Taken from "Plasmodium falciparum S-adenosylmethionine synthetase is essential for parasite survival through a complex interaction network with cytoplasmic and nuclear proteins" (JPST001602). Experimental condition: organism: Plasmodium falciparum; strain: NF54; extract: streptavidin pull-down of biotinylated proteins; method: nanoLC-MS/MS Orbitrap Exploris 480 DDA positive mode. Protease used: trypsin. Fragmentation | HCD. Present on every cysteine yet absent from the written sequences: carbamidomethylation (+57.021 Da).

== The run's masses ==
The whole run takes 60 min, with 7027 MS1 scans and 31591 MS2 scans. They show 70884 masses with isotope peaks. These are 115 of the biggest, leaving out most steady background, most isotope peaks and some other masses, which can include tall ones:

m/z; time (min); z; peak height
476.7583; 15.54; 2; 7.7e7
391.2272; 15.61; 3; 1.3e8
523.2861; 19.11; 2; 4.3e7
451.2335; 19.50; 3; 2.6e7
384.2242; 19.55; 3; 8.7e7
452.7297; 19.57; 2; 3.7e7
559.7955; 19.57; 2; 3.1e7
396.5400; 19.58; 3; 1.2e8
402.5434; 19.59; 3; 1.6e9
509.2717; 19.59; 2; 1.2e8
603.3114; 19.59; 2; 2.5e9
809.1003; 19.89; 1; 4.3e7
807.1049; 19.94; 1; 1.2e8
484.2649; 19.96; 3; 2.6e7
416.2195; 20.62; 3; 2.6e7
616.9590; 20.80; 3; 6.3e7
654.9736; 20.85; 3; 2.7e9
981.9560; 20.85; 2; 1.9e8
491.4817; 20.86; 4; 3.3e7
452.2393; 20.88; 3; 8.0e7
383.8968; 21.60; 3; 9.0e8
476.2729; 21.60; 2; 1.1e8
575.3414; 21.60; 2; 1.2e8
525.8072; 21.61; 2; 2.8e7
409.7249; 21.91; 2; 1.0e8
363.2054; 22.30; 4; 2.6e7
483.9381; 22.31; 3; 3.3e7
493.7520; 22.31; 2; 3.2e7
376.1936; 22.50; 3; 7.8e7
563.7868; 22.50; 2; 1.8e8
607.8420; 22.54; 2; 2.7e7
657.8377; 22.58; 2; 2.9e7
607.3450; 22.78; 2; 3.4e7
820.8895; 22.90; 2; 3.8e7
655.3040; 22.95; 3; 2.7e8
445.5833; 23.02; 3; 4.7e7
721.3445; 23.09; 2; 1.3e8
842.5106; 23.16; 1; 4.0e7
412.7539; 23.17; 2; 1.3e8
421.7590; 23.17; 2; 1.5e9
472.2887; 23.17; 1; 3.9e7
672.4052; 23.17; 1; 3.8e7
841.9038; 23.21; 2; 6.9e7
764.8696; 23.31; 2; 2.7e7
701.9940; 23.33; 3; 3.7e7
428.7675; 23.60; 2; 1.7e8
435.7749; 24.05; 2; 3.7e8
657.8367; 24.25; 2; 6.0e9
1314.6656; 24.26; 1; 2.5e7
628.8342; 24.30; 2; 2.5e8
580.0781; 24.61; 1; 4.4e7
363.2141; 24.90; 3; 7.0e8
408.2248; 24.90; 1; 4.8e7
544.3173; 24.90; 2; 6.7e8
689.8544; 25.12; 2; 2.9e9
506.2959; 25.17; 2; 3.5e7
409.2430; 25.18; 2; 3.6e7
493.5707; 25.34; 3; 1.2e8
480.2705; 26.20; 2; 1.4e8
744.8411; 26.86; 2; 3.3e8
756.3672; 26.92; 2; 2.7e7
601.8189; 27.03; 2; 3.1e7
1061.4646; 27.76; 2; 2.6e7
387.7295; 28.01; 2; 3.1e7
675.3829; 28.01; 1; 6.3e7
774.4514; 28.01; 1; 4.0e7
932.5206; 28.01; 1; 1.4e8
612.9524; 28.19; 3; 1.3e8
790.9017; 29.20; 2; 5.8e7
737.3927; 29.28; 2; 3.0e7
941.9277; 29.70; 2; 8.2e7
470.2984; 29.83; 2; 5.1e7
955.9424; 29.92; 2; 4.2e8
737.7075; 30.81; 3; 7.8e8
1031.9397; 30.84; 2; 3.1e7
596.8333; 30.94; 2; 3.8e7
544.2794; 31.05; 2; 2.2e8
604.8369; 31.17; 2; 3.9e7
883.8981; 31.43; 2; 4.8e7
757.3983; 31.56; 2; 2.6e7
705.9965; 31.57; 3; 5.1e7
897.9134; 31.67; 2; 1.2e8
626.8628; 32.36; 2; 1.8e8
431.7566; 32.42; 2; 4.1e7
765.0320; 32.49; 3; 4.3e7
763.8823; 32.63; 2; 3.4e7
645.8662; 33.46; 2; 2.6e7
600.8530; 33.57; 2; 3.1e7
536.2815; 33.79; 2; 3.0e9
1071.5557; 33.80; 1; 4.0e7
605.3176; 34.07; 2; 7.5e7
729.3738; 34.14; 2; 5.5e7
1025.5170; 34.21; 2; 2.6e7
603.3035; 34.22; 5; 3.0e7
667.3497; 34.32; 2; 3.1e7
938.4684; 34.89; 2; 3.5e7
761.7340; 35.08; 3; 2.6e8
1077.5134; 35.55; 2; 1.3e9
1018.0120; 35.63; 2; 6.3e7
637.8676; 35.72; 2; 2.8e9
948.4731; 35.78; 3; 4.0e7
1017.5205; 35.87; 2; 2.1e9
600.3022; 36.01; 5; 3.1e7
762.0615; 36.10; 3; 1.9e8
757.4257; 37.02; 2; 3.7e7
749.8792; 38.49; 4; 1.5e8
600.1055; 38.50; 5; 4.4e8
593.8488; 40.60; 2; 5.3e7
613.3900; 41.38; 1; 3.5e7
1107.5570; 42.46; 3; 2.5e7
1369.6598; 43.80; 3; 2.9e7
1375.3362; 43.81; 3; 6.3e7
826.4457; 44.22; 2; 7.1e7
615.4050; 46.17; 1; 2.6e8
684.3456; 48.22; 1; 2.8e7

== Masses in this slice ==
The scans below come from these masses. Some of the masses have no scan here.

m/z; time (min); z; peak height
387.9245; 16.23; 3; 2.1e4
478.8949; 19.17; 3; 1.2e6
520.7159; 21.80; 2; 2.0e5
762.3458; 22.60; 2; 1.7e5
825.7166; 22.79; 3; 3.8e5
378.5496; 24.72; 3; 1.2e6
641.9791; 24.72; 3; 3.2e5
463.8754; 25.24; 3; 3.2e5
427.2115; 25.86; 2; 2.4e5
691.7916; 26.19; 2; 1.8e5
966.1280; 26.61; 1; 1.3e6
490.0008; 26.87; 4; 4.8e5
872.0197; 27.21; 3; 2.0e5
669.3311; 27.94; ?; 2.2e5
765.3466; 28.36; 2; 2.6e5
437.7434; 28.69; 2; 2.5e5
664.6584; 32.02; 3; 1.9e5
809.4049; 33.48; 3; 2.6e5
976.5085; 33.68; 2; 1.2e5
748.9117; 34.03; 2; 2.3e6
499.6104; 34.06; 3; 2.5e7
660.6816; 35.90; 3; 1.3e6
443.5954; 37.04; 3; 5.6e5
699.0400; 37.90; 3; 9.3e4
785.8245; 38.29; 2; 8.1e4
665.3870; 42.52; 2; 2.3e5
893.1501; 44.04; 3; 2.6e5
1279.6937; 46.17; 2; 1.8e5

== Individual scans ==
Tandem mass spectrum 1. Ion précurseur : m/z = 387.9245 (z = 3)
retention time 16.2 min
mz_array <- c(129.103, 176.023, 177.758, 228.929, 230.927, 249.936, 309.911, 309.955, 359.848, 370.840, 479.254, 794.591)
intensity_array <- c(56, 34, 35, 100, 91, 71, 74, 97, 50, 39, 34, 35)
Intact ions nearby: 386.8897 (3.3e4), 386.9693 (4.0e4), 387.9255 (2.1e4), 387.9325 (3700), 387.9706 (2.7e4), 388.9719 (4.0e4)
Ions assigned: -
Suggested sequence: no confident match

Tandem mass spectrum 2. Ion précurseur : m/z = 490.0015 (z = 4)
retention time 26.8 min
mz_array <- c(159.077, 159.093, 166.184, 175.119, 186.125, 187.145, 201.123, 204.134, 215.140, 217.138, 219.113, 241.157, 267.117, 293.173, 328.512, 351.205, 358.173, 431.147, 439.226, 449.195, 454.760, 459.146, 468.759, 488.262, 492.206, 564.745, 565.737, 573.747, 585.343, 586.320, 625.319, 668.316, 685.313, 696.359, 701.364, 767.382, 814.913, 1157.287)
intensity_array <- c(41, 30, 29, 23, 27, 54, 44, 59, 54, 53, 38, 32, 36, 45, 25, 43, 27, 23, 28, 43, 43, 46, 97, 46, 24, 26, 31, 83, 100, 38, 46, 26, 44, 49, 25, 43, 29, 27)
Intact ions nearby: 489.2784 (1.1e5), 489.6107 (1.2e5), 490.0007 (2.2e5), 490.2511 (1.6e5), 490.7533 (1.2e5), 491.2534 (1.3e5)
Ions assigned: -
Suggested sequence: unknown

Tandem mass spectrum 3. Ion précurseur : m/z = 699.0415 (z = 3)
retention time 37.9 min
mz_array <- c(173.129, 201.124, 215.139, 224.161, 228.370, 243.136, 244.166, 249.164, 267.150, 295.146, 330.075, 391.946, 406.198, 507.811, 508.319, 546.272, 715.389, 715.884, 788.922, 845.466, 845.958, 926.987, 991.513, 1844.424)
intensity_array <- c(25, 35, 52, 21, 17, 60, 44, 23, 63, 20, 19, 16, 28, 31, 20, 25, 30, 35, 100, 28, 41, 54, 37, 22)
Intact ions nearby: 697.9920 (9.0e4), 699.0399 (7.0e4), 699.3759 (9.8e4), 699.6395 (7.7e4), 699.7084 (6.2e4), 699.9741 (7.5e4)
Ions assigned:
507.81	y8^2+
715.39	y12^2+
788.92	y13^2+ +F
845.47	y14^2+ +L
926.99	y15^2+ +Y
991.51	y16^2+ +E
243.14	b2 +IE
406.20	b3 +Y
215.14	a2
Suggested sequence: IEYLFGENDIFVVPQRR (90%)

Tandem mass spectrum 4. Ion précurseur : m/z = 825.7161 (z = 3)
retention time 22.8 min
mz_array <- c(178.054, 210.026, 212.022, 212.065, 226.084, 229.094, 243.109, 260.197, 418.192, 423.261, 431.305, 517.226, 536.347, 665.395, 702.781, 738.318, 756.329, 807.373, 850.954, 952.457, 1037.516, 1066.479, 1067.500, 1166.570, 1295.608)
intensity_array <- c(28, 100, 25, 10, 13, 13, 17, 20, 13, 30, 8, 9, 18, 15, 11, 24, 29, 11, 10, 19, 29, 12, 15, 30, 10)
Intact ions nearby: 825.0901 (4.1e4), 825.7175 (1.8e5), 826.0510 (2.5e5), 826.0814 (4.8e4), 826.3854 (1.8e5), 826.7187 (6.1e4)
Ions assigned:
260.20	y2 +IK
423.26	y3 +Y
536.35	y4 +L
665.40	y5 +E
1037.52	y8 +DQE
1166.57	y9 +E
1295.61	y10 +E
243.11	b2 +NQ
756.33	b7
952.46	b9 +PV
226.08	b2-NH3
738.32	b7-H2O
418.19	b8-H2O^2+
229.09	int NN
Suggested sequence: NQSTHSTPVNNEEDQEELYIK (99%)

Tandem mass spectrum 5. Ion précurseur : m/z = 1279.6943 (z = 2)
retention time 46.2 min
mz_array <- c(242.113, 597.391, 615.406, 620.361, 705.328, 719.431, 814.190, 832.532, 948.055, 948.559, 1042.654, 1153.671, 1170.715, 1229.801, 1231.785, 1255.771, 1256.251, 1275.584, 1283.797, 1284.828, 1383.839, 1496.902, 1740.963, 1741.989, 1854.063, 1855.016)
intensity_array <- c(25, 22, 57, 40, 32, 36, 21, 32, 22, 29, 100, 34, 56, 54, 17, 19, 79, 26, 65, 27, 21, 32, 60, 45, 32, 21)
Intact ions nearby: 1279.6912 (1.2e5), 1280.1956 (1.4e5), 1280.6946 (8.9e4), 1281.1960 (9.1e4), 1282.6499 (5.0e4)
Ions assigned:
620.36	y6
719.43	y7 +V
1042.65	y10 +PLL
1170.72	y11 +Q
1283.80	y12 +I
1496.90	y14 +NV
1740.96	y16 +DE
1854.06	y17 +I
705.33	b7
1275.58	b12
1153.67	y11-NH3
242.11	b3-H2O
Suggested sequence: TGTISNMIDENVIQPLLVTSTAIK (90%)

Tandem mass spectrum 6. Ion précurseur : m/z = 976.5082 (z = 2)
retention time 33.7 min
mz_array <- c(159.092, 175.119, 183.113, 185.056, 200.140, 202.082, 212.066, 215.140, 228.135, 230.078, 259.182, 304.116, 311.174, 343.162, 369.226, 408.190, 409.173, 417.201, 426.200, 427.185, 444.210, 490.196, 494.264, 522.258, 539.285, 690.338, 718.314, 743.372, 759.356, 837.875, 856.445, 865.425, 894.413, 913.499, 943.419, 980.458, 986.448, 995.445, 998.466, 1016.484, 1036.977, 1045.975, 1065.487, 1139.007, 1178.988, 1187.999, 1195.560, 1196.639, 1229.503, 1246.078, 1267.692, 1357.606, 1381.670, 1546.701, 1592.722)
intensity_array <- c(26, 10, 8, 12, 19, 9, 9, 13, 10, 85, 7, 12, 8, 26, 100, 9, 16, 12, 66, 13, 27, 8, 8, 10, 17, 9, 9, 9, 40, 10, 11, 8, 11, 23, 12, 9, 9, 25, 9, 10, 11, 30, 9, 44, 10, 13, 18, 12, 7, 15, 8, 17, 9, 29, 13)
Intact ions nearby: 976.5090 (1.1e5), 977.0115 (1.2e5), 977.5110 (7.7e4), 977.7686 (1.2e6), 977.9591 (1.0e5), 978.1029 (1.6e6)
Ions assigned:
175.12	y1 +R
369.23	y3 +PP
856.45	y7
1196.64	y10 +NII
1267.69	y11 +A
228.14	b2 +NI
200.14	a2
Suggested sequence: NIQTNNANIICIVDPPR (90%)

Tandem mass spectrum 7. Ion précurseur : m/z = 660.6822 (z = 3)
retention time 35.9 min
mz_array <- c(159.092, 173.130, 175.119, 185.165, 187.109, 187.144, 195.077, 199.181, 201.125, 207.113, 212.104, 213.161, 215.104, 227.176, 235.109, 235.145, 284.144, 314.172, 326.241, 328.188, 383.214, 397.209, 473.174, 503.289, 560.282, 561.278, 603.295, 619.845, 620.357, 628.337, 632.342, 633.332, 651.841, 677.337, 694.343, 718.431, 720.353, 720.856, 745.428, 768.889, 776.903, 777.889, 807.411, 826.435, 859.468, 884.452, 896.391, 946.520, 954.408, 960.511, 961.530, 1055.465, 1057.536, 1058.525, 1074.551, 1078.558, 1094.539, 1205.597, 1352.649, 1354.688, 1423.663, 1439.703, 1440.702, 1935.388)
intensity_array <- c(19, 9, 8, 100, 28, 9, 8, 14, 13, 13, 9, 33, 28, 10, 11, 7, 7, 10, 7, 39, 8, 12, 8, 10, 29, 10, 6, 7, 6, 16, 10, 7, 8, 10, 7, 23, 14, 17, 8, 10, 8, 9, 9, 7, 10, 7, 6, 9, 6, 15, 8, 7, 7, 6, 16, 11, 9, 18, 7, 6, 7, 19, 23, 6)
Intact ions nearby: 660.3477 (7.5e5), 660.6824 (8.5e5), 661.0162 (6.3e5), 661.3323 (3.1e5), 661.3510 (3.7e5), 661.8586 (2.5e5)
Ions assigned:
503.29	y4
632.34	y5 +E
745.43	y6 +L
859.47	y7 +N
960.51	y8 +T
1074.55	y9 +N
1205.60	y10 +M
603.30	y10^2+
1352.65	y11 +F
1439.70	y12 +S
720.35	y12^2+
776.90	y13^2+ +I
826.44	y14^2+ +V
213.16	b2 +IV
328.19	b3 +D
1057.54	y9-NH3
185.17	a2
314.17	int VDV
720.86	y12^2+ M+1
1440.70	y12 M+1
Suggested sequence: IVDVISFMNTNLENNKK with an M+1 precursor (99%)

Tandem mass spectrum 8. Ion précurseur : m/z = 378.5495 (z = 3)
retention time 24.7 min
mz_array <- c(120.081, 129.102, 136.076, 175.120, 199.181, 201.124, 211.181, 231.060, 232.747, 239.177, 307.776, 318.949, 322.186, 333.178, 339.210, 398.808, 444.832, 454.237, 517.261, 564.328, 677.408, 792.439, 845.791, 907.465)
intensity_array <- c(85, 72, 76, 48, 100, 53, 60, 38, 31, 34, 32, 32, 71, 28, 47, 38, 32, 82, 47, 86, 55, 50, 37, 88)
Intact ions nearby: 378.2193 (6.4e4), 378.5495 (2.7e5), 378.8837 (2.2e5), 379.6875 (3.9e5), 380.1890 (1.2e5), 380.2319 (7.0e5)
Ions assigned:
175.12	y1 +R
322.19	y2 +F
564.33	y4 +NK
677.41	y5 +I
339.21	y5^2+
792.44	y6 +D
907.47	y7 +D
454.24	y7^2+
199.18	a2
231.06	int DD
120.08	F immonium
Suggested sequence: LIDDINKFR (99%)

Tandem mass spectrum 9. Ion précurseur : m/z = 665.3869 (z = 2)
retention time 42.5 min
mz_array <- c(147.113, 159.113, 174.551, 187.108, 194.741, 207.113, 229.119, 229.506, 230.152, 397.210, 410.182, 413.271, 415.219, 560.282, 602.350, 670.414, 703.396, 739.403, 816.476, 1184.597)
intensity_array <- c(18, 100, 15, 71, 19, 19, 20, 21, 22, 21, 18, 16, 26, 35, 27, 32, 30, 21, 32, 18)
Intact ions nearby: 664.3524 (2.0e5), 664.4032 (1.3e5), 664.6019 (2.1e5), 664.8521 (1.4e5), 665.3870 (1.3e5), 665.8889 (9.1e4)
Ions assigned:
602.35	y5
703.40	y6 +T
816.48	y7 +L
187.11	b2 +SV
415.22	b4 +LD
229.12	y2-NH3
397.21	b4-H2O
159.11	a2
230.15	int TK
Suggested sequence: SVLDVLTKIDQV (90%)

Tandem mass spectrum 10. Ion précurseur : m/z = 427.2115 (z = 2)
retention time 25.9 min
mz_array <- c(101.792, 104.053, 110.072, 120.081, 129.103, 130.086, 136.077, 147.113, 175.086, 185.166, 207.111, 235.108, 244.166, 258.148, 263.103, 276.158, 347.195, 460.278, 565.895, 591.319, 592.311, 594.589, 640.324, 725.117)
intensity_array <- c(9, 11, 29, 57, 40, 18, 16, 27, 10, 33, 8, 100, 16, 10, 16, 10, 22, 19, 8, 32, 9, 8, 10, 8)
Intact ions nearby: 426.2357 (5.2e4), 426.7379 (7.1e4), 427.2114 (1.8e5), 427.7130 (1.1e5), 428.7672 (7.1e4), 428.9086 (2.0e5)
Ions assigned:
147.11	y1 +K
276.16	y2 +E
347.20	y3 +A
460.28	y4 +L
591.32	y5 +M
263.10	b2 +DF
129.10	y1-H2O
130.09	y1-NH3
258.15	y2-H2O
235.11	a2
104.05	M immonium
120.08	F immonium
Suggested sequence: DFMLAEK (99%)

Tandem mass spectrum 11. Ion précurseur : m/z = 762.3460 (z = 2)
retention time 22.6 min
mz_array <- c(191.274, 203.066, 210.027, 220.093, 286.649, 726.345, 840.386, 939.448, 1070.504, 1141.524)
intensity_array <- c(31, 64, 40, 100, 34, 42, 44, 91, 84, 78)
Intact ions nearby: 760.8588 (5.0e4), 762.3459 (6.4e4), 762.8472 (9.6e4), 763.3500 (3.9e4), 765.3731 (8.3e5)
Ions assigned:
220.09	y2 +SN
726.35	b7
840.39	b8 +N
939.45	b9 +V
1070.50	b10 +M
1141.52	b11 +A
203.07	y2-NH3
Suggested sequence: ALDTSHTNVMAYSN (90%)

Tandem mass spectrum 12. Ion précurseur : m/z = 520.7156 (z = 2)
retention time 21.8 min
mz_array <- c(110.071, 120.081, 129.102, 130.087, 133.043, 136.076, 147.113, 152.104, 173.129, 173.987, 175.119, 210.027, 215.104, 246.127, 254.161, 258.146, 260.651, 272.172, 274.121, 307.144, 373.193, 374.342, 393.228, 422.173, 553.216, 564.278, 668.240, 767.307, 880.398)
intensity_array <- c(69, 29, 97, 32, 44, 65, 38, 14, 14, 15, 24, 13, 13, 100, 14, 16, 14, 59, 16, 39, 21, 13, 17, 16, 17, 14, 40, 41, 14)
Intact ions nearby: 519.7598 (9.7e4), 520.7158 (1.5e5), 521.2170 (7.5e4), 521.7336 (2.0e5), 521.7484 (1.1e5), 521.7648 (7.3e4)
Ions assigned:
147.11	y1 +K
307.14	y2 +C
422.17	y3 +D
553.22	y4 +M
668.24	y5 +D
767.31	y6 +V
880.40	y7 +L
274.12	b2 +CL
373.19	b3 +V
129.10	y1-H2O
130.09	y1-NH3
133.04	a1
246.13	a2
215.10	int VD
Suggested sequence: CLVDMDCK (99%)

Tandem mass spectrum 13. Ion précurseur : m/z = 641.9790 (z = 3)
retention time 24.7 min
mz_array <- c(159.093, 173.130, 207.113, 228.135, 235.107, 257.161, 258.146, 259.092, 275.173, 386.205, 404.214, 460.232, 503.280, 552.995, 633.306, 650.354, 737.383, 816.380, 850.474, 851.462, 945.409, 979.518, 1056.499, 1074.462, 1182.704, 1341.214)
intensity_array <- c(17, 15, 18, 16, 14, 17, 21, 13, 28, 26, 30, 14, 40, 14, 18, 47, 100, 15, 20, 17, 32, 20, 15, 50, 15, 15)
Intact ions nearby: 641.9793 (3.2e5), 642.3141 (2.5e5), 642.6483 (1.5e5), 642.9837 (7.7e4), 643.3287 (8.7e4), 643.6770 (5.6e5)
Ions assigned:
275.17	y2 +QK
404.21	y3 +E
503.28	y4 +V
650.35	y5 +F
737.38	y6 +S
850.47	y7 +L
979.52	y8 +E
816.38	b7
945.41	b8 +E
1074.46	b9 +E
257.16	y2-H2O
258.15	y2-NH3
386.21	y3-H2O
207.11	int SF-CO
235.11	int SF
259.09	int EE
Suggested sequence: LKSDENEEELSFVEQK (99%)

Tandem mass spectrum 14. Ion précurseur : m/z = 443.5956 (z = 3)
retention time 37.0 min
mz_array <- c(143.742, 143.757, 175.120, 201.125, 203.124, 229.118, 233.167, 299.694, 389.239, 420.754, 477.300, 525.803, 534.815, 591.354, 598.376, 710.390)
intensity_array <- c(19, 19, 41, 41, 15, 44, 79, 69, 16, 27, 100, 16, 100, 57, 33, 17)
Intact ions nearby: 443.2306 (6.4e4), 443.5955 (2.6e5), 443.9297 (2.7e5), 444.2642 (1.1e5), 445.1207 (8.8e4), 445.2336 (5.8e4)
Ions assigned:
175.12	y1 +R
598.38	y5
299.69	y5^2+
420.75	y7^2+ +LE
477.30	y8^2+ +L
534.82	y9^2+ +D
591.35	y10^2+ +L
710.39	y6-NH3
525.80	y9-H2O^2+
233.17	a2
201.13	int LD-CO
229.12	int LD
Suggested sequence: FLDLLEPLGRR (99%)

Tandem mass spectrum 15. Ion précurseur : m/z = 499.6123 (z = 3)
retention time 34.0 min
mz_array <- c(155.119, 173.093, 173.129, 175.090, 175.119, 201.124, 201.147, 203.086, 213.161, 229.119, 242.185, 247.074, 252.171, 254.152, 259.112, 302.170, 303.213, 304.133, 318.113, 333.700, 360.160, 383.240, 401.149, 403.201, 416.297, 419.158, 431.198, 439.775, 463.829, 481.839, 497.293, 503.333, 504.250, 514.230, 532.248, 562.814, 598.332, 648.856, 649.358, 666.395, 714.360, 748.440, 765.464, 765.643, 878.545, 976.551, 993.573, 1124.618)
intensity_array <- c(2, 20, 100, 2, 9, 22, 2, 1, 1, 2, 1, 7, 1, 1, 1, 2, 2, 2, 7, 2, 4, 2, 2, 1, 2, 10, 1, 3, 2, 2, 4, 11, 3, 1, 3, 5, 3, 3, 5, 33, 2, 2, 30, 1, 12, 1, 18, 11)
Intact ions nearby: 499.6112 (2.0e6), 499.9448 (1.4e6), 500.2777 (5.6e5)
Ions assigned:
175.12	y1 +R
303.21	y2 +K
416.30	y3 +L
503.33	y4 +S
252.17	y4^2+
666.40	y5 +Y
333.70	y5^2+
765.46	y6 +V
383.24	y6^2+
878.55	y7 +I
439.78	y7^2+
993.57	y8 +D
497.29	y8^2+
1124.62	y9 +M
562.81	y9^2+
598.33	y10^2+ +A
648.86	y11^2+ +T
201.12	b2 +TV
302.17	b3 +T
504.25	b5 +AM
649.36	y5-NH3
748.44	y6-NH3
976.55	y8-NH3
714.36	b7-H2O
173.13	a2
173.09	int TA
175.09	int AM-CO
203.09	int AM
213.16	int IV
229.12	int DI
242.19	int LK
247.07	int MD
304.13	int TAM
318.11	int AMD
360.16	int MDI
403.20	int VTAM
419.16	int TAMD
431.20	int AMDI
Suggested sequence: TVTAMDIVYSLKR (99%)

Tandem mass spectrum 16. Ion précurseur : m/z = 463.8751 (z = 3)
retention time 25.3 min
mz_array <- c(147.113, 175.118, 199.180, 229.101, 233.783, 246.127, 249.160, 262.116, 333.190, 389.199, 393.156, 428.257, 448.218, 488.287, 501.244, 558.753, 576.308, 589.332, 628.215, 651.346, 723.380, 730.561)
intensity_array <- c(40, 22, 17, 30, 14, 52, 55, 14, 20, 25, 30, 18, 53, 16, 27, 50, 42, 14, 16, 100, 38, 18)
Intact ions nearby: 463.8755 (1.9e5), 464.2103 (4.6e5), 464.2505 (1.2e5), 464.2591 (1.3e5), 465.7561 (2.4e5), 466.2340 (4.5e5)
Ions assigned:
175.12	y1 +R
333.19	y3 +AS
448.22	y4 +D
576.31	y5 +K
723.38	y6 +F
501.24	y8^2+ +DY
558.75	y9^2+ +D
246.13	a2
Suggested sequence: CLDDYFKDASR (99%)

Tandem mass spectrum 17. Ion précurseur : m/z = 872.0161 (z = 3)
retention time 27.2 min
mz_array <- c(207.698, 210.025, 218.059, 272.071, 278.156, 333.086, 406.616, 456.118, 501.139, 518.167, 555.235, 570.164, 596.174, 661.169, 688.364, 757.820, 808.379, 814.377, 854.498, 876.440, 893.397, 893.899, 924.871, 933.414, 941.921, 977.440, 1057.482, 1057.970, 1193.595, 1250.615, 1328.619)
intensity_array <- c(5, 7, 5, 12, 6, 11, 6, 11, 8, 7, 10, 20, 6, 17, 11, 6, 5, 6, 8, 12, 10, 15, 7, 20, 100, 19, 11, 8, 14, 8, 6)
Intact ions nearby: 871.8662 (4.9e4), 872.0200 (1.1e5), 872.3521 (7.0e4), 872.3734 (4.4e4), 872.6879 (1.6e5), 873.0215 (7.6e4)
Ions assigned:
555.24	y4
757.82	y12^2+
893.40	y15^2+ +GTL
941.92	y16^2+ +P
977.44	y17^2+ +A
272.07	b2 +(-17.03)-QC
501.14	b4 +DN
661.17	b5 +C
933.41	y16-NH3^2+
218.06	int CG
893.90	y15^2+ M+1
Suggested sequence: (-17.03)-QCDNCAPGTLMASHFDRDYCGR (90%)

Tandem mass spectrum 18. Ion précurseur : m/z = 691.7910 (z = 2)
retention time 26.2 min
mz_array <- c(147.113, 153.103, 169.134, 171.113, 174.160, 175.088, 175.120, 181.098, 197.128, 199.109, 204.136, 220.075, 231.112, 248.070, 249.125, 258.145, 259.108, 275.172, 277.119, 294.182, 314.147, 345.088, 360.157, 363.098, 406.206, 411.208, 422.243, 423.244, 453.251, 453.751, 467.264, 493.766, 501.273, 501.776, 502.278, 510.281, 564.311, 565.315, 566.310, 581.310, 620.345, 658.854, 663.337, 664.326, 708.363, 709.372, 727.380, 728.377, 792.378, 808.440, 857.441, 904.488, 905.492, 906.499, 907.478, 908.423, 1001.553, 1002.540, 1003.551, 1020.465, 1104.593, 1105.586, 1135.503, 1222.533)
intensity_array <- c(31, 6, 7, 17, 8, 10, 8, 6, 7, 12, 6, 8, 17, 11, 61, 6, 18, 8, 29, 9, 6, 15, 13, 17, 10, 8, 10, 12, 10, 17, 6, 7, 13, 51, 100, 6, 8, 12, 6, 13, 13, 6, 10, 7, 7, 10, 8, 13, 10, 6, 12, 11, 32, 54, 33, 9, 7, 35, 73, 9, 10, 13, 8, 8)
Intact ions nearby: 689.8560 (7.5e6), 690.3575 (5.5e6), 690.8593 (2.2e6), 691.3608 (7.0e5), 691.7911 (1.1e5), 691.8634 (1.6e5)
Ions assigned:
147.11	y1 +K
663.34	y5
792.38	y6 +E
1020.47	y8 +ID
1135.50	y9 +D
1222.53	y10 +S
248.07	b2 +CS
363.10	b3 +D
345.09	b3-H2O
220.08	a2
Suggested sequence: CSDIDEGCWIK (90%)

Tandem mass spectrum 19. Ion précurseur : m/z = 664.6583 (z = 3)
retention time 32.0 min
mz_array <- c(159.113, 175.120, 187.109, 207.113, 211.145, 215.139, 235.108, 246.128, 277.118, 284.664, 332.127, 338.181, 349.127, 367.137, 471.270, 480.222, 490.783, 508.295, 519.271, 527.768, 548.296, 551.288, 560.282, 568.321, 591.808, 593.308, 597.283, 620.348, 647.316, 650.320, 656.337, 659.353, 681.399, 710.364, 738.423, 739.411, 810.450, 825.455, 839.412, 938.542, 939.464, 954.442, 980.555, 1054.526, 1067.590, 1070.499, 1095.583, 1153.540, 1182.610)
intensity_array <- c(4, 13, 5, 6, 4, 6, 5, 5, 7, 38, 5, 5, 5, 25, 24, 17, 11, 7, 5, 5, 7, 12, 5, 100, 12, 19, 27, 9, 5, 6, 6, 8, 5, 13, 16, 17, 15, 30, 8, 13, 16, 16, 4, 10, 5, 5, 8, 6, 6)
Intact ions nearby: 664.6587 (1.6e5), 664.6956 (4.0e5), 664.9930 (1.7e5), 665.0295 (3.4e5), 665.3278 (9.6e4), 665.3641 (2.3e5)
Ions assigned:
175.12	y1 +R
338.18	y2 +Y
597.28	y4 +CV
710.36	y5 +I
839.41	y6 +E
954.44	y7 +D
620.35	b6
939.46	b9 +FGD
1153.54	b11 +VD
Suggested sequence: KIGASYFGDVDEICVYR (99%)

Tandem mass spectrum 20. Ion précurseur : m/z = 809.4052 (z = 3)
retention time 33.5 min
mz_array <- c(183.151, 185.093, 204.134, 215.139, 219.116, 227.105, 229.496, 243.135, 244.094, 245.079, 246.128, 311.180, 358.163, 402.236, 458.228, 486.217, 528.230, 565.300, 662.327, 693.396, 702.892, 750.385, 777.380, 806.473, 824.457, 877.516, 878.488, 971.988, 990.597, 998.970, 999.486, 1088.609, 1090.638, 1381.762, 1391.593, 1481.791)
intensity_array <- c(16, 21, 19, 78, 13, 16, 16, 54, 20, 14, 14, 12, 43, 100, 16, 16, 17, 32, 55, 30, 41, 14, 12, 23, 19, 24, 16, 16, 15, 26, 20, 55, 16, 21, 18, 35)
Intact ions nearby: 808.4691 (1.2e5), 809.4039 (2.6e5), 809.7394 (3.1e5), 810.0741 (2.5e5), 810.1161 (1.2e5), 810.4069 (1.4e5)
Ions assigned:
204.13	y2 +GK
402.24	y4 +PT
565.30	y5 +Y
693.40	y6 +K
806.47	y7 +L
877.52	y8 +A
990.60	y9 +L
1481.79	y13
243.14	b2 +IE
358.16	b3 +D
486.22	b5 +AG
215.14	a2
458.23	a5
244.09	int DQ
245.08	int ED
Suggested sequence: IEDAGGECLTFDQLALKYPTGK (99%)

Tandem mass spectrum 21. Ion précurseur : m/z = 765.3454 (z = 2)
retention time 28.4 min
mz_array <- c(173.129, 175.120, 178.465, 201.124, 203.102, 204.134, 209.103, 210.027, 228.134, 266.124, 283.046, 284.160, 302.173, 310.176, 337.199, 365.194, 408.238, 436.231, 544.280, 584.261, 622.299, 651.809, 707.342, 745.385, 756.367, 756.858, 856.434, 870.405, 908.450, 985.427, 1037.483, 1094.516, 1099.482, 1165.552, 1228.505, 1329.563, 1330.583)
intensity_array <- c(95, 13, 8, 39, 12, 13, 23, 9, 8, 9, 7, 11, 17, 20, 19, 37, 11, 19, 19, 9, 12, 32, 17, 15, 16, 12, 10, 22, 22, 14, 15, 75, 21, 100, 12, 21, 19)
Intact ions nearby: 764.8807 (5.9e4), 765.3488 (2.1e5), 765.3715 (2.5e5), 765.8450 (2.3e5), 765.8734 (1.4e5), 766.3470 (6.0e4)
Ions assigned:
310.18	y2 +YK
544.28	y4 +SF
707.34	y5 +Y
870.41	y6 +Y
985.43	y7 +D
1099.48	y8 +N
1228.51	y9 +E
1329.56	y10 +T
201.12	b2 +SL
302.17	b3 +T
284.16	b3-H2O
173.13	a2
Suggested sequence: SLTENDYYSFYK (99%)

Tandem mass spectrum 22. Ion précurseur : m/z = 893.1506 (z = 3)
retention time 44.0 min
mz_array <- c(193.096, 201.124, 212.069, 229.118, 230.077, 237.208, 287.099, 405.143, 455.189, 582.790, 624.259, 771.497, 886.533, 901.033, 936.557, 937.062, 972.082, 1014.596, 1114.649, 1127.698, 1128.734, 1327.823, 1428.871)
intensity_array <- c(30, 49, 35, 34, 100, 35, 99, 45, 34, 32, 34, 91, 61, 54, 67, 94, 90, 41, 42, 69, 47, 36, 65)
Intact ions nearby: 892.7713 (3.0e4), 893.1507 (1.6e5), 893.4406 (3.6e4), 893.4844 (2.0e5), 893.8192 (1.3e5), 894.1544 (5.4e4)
Ions assigned:
771.50	y7
886.53	y8 +D
1127.70	y10 +IK
1327.82	y12 +TV
1428.87	y13 +T
901.03	y17^2+
936.56	y18^2+ +A
972.08	y19^2+ +A
1114.65	y22^2+ +GDL
230.08	b2 +DN
287.10	b3 +G
212.07	b2-H2O
201.12	int TV
229.12	int DL
937.06	y18^2+ M+1
Suggested sequence: DNGYGDLAATSALTTVIKDPISLTIK (90%)

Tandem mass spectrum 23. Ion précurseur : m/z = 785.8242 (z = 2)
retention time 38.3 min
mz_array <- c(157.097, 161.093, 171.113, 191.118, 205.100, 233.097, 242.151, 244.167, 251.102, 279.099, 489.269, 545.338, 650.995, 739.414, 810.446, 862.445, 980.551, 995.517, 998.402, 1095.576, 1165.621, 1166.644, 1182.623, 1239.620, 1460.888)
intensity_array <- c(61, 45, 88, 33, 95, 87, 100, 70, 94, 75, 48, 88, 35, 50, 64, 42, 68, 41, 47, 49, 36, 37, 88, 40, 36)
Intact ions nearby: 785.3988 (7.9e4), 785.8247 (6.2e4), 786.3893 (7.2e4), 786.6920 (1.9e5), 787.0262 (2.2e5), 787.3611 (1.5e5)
Ions assigned:
244.17	y2 +PK
998.40	y8
279.10	b2 +DY
251.10	a2
Suggested sequence: DYFFSFMCNDPK (90%)

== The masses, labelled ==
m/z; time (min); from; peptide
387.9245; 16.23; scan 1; unknown
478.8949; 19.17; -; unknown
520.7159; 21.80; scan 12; CLVDMDCK
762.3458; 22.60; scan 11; ALDTSHTNVMAYSN
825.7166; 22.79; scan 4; NQSTHSTPVNNEEDQEELYIK
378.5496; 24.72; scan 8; LIDDINKFR
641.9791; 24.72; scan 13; LKSDENEEELSFVEQK
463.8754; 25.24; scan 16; CLDDYFKDASR
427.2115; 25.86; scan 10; DFMLAEK
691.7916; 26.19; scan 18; CSDIDEGCWIK
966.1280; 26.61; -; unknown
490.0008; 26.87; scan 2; unknown
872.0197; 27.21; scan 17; (-17.03)-QCDNCAPGTLMASHFDRDYCGR
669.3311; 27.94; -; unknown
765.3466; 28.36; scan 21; SLTENDYYSFYK
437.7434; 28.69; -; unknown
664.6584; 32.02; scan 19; KIGASYFGDVDEICVYR
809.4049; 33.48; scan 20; IEDAGGECLTFDQLALKYPTGK
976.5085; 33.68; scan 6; NIQTNNANIICIVDPPR
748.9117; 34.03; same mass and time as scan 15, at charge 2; TVTAMDIVYSLKR
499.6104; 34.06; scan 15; TVTAMDIVYSLKR
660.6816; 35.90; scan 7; IVDVISFMNTNLENNKK with an M+1 precursor
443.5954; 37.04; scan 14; FLDLLEPLGRR
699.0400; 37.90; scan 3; IEYLFGENDIFVVPQRR
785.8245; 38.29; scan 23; DYFFSFMCNDPK
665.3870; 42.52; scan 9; SVLDVLTKIDQV
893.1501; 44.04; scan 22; DNGYGDLAATSALTTVIKDPISLTIK
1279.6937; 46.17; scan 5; TGTISNMIDENVIQPLLVTSTAIK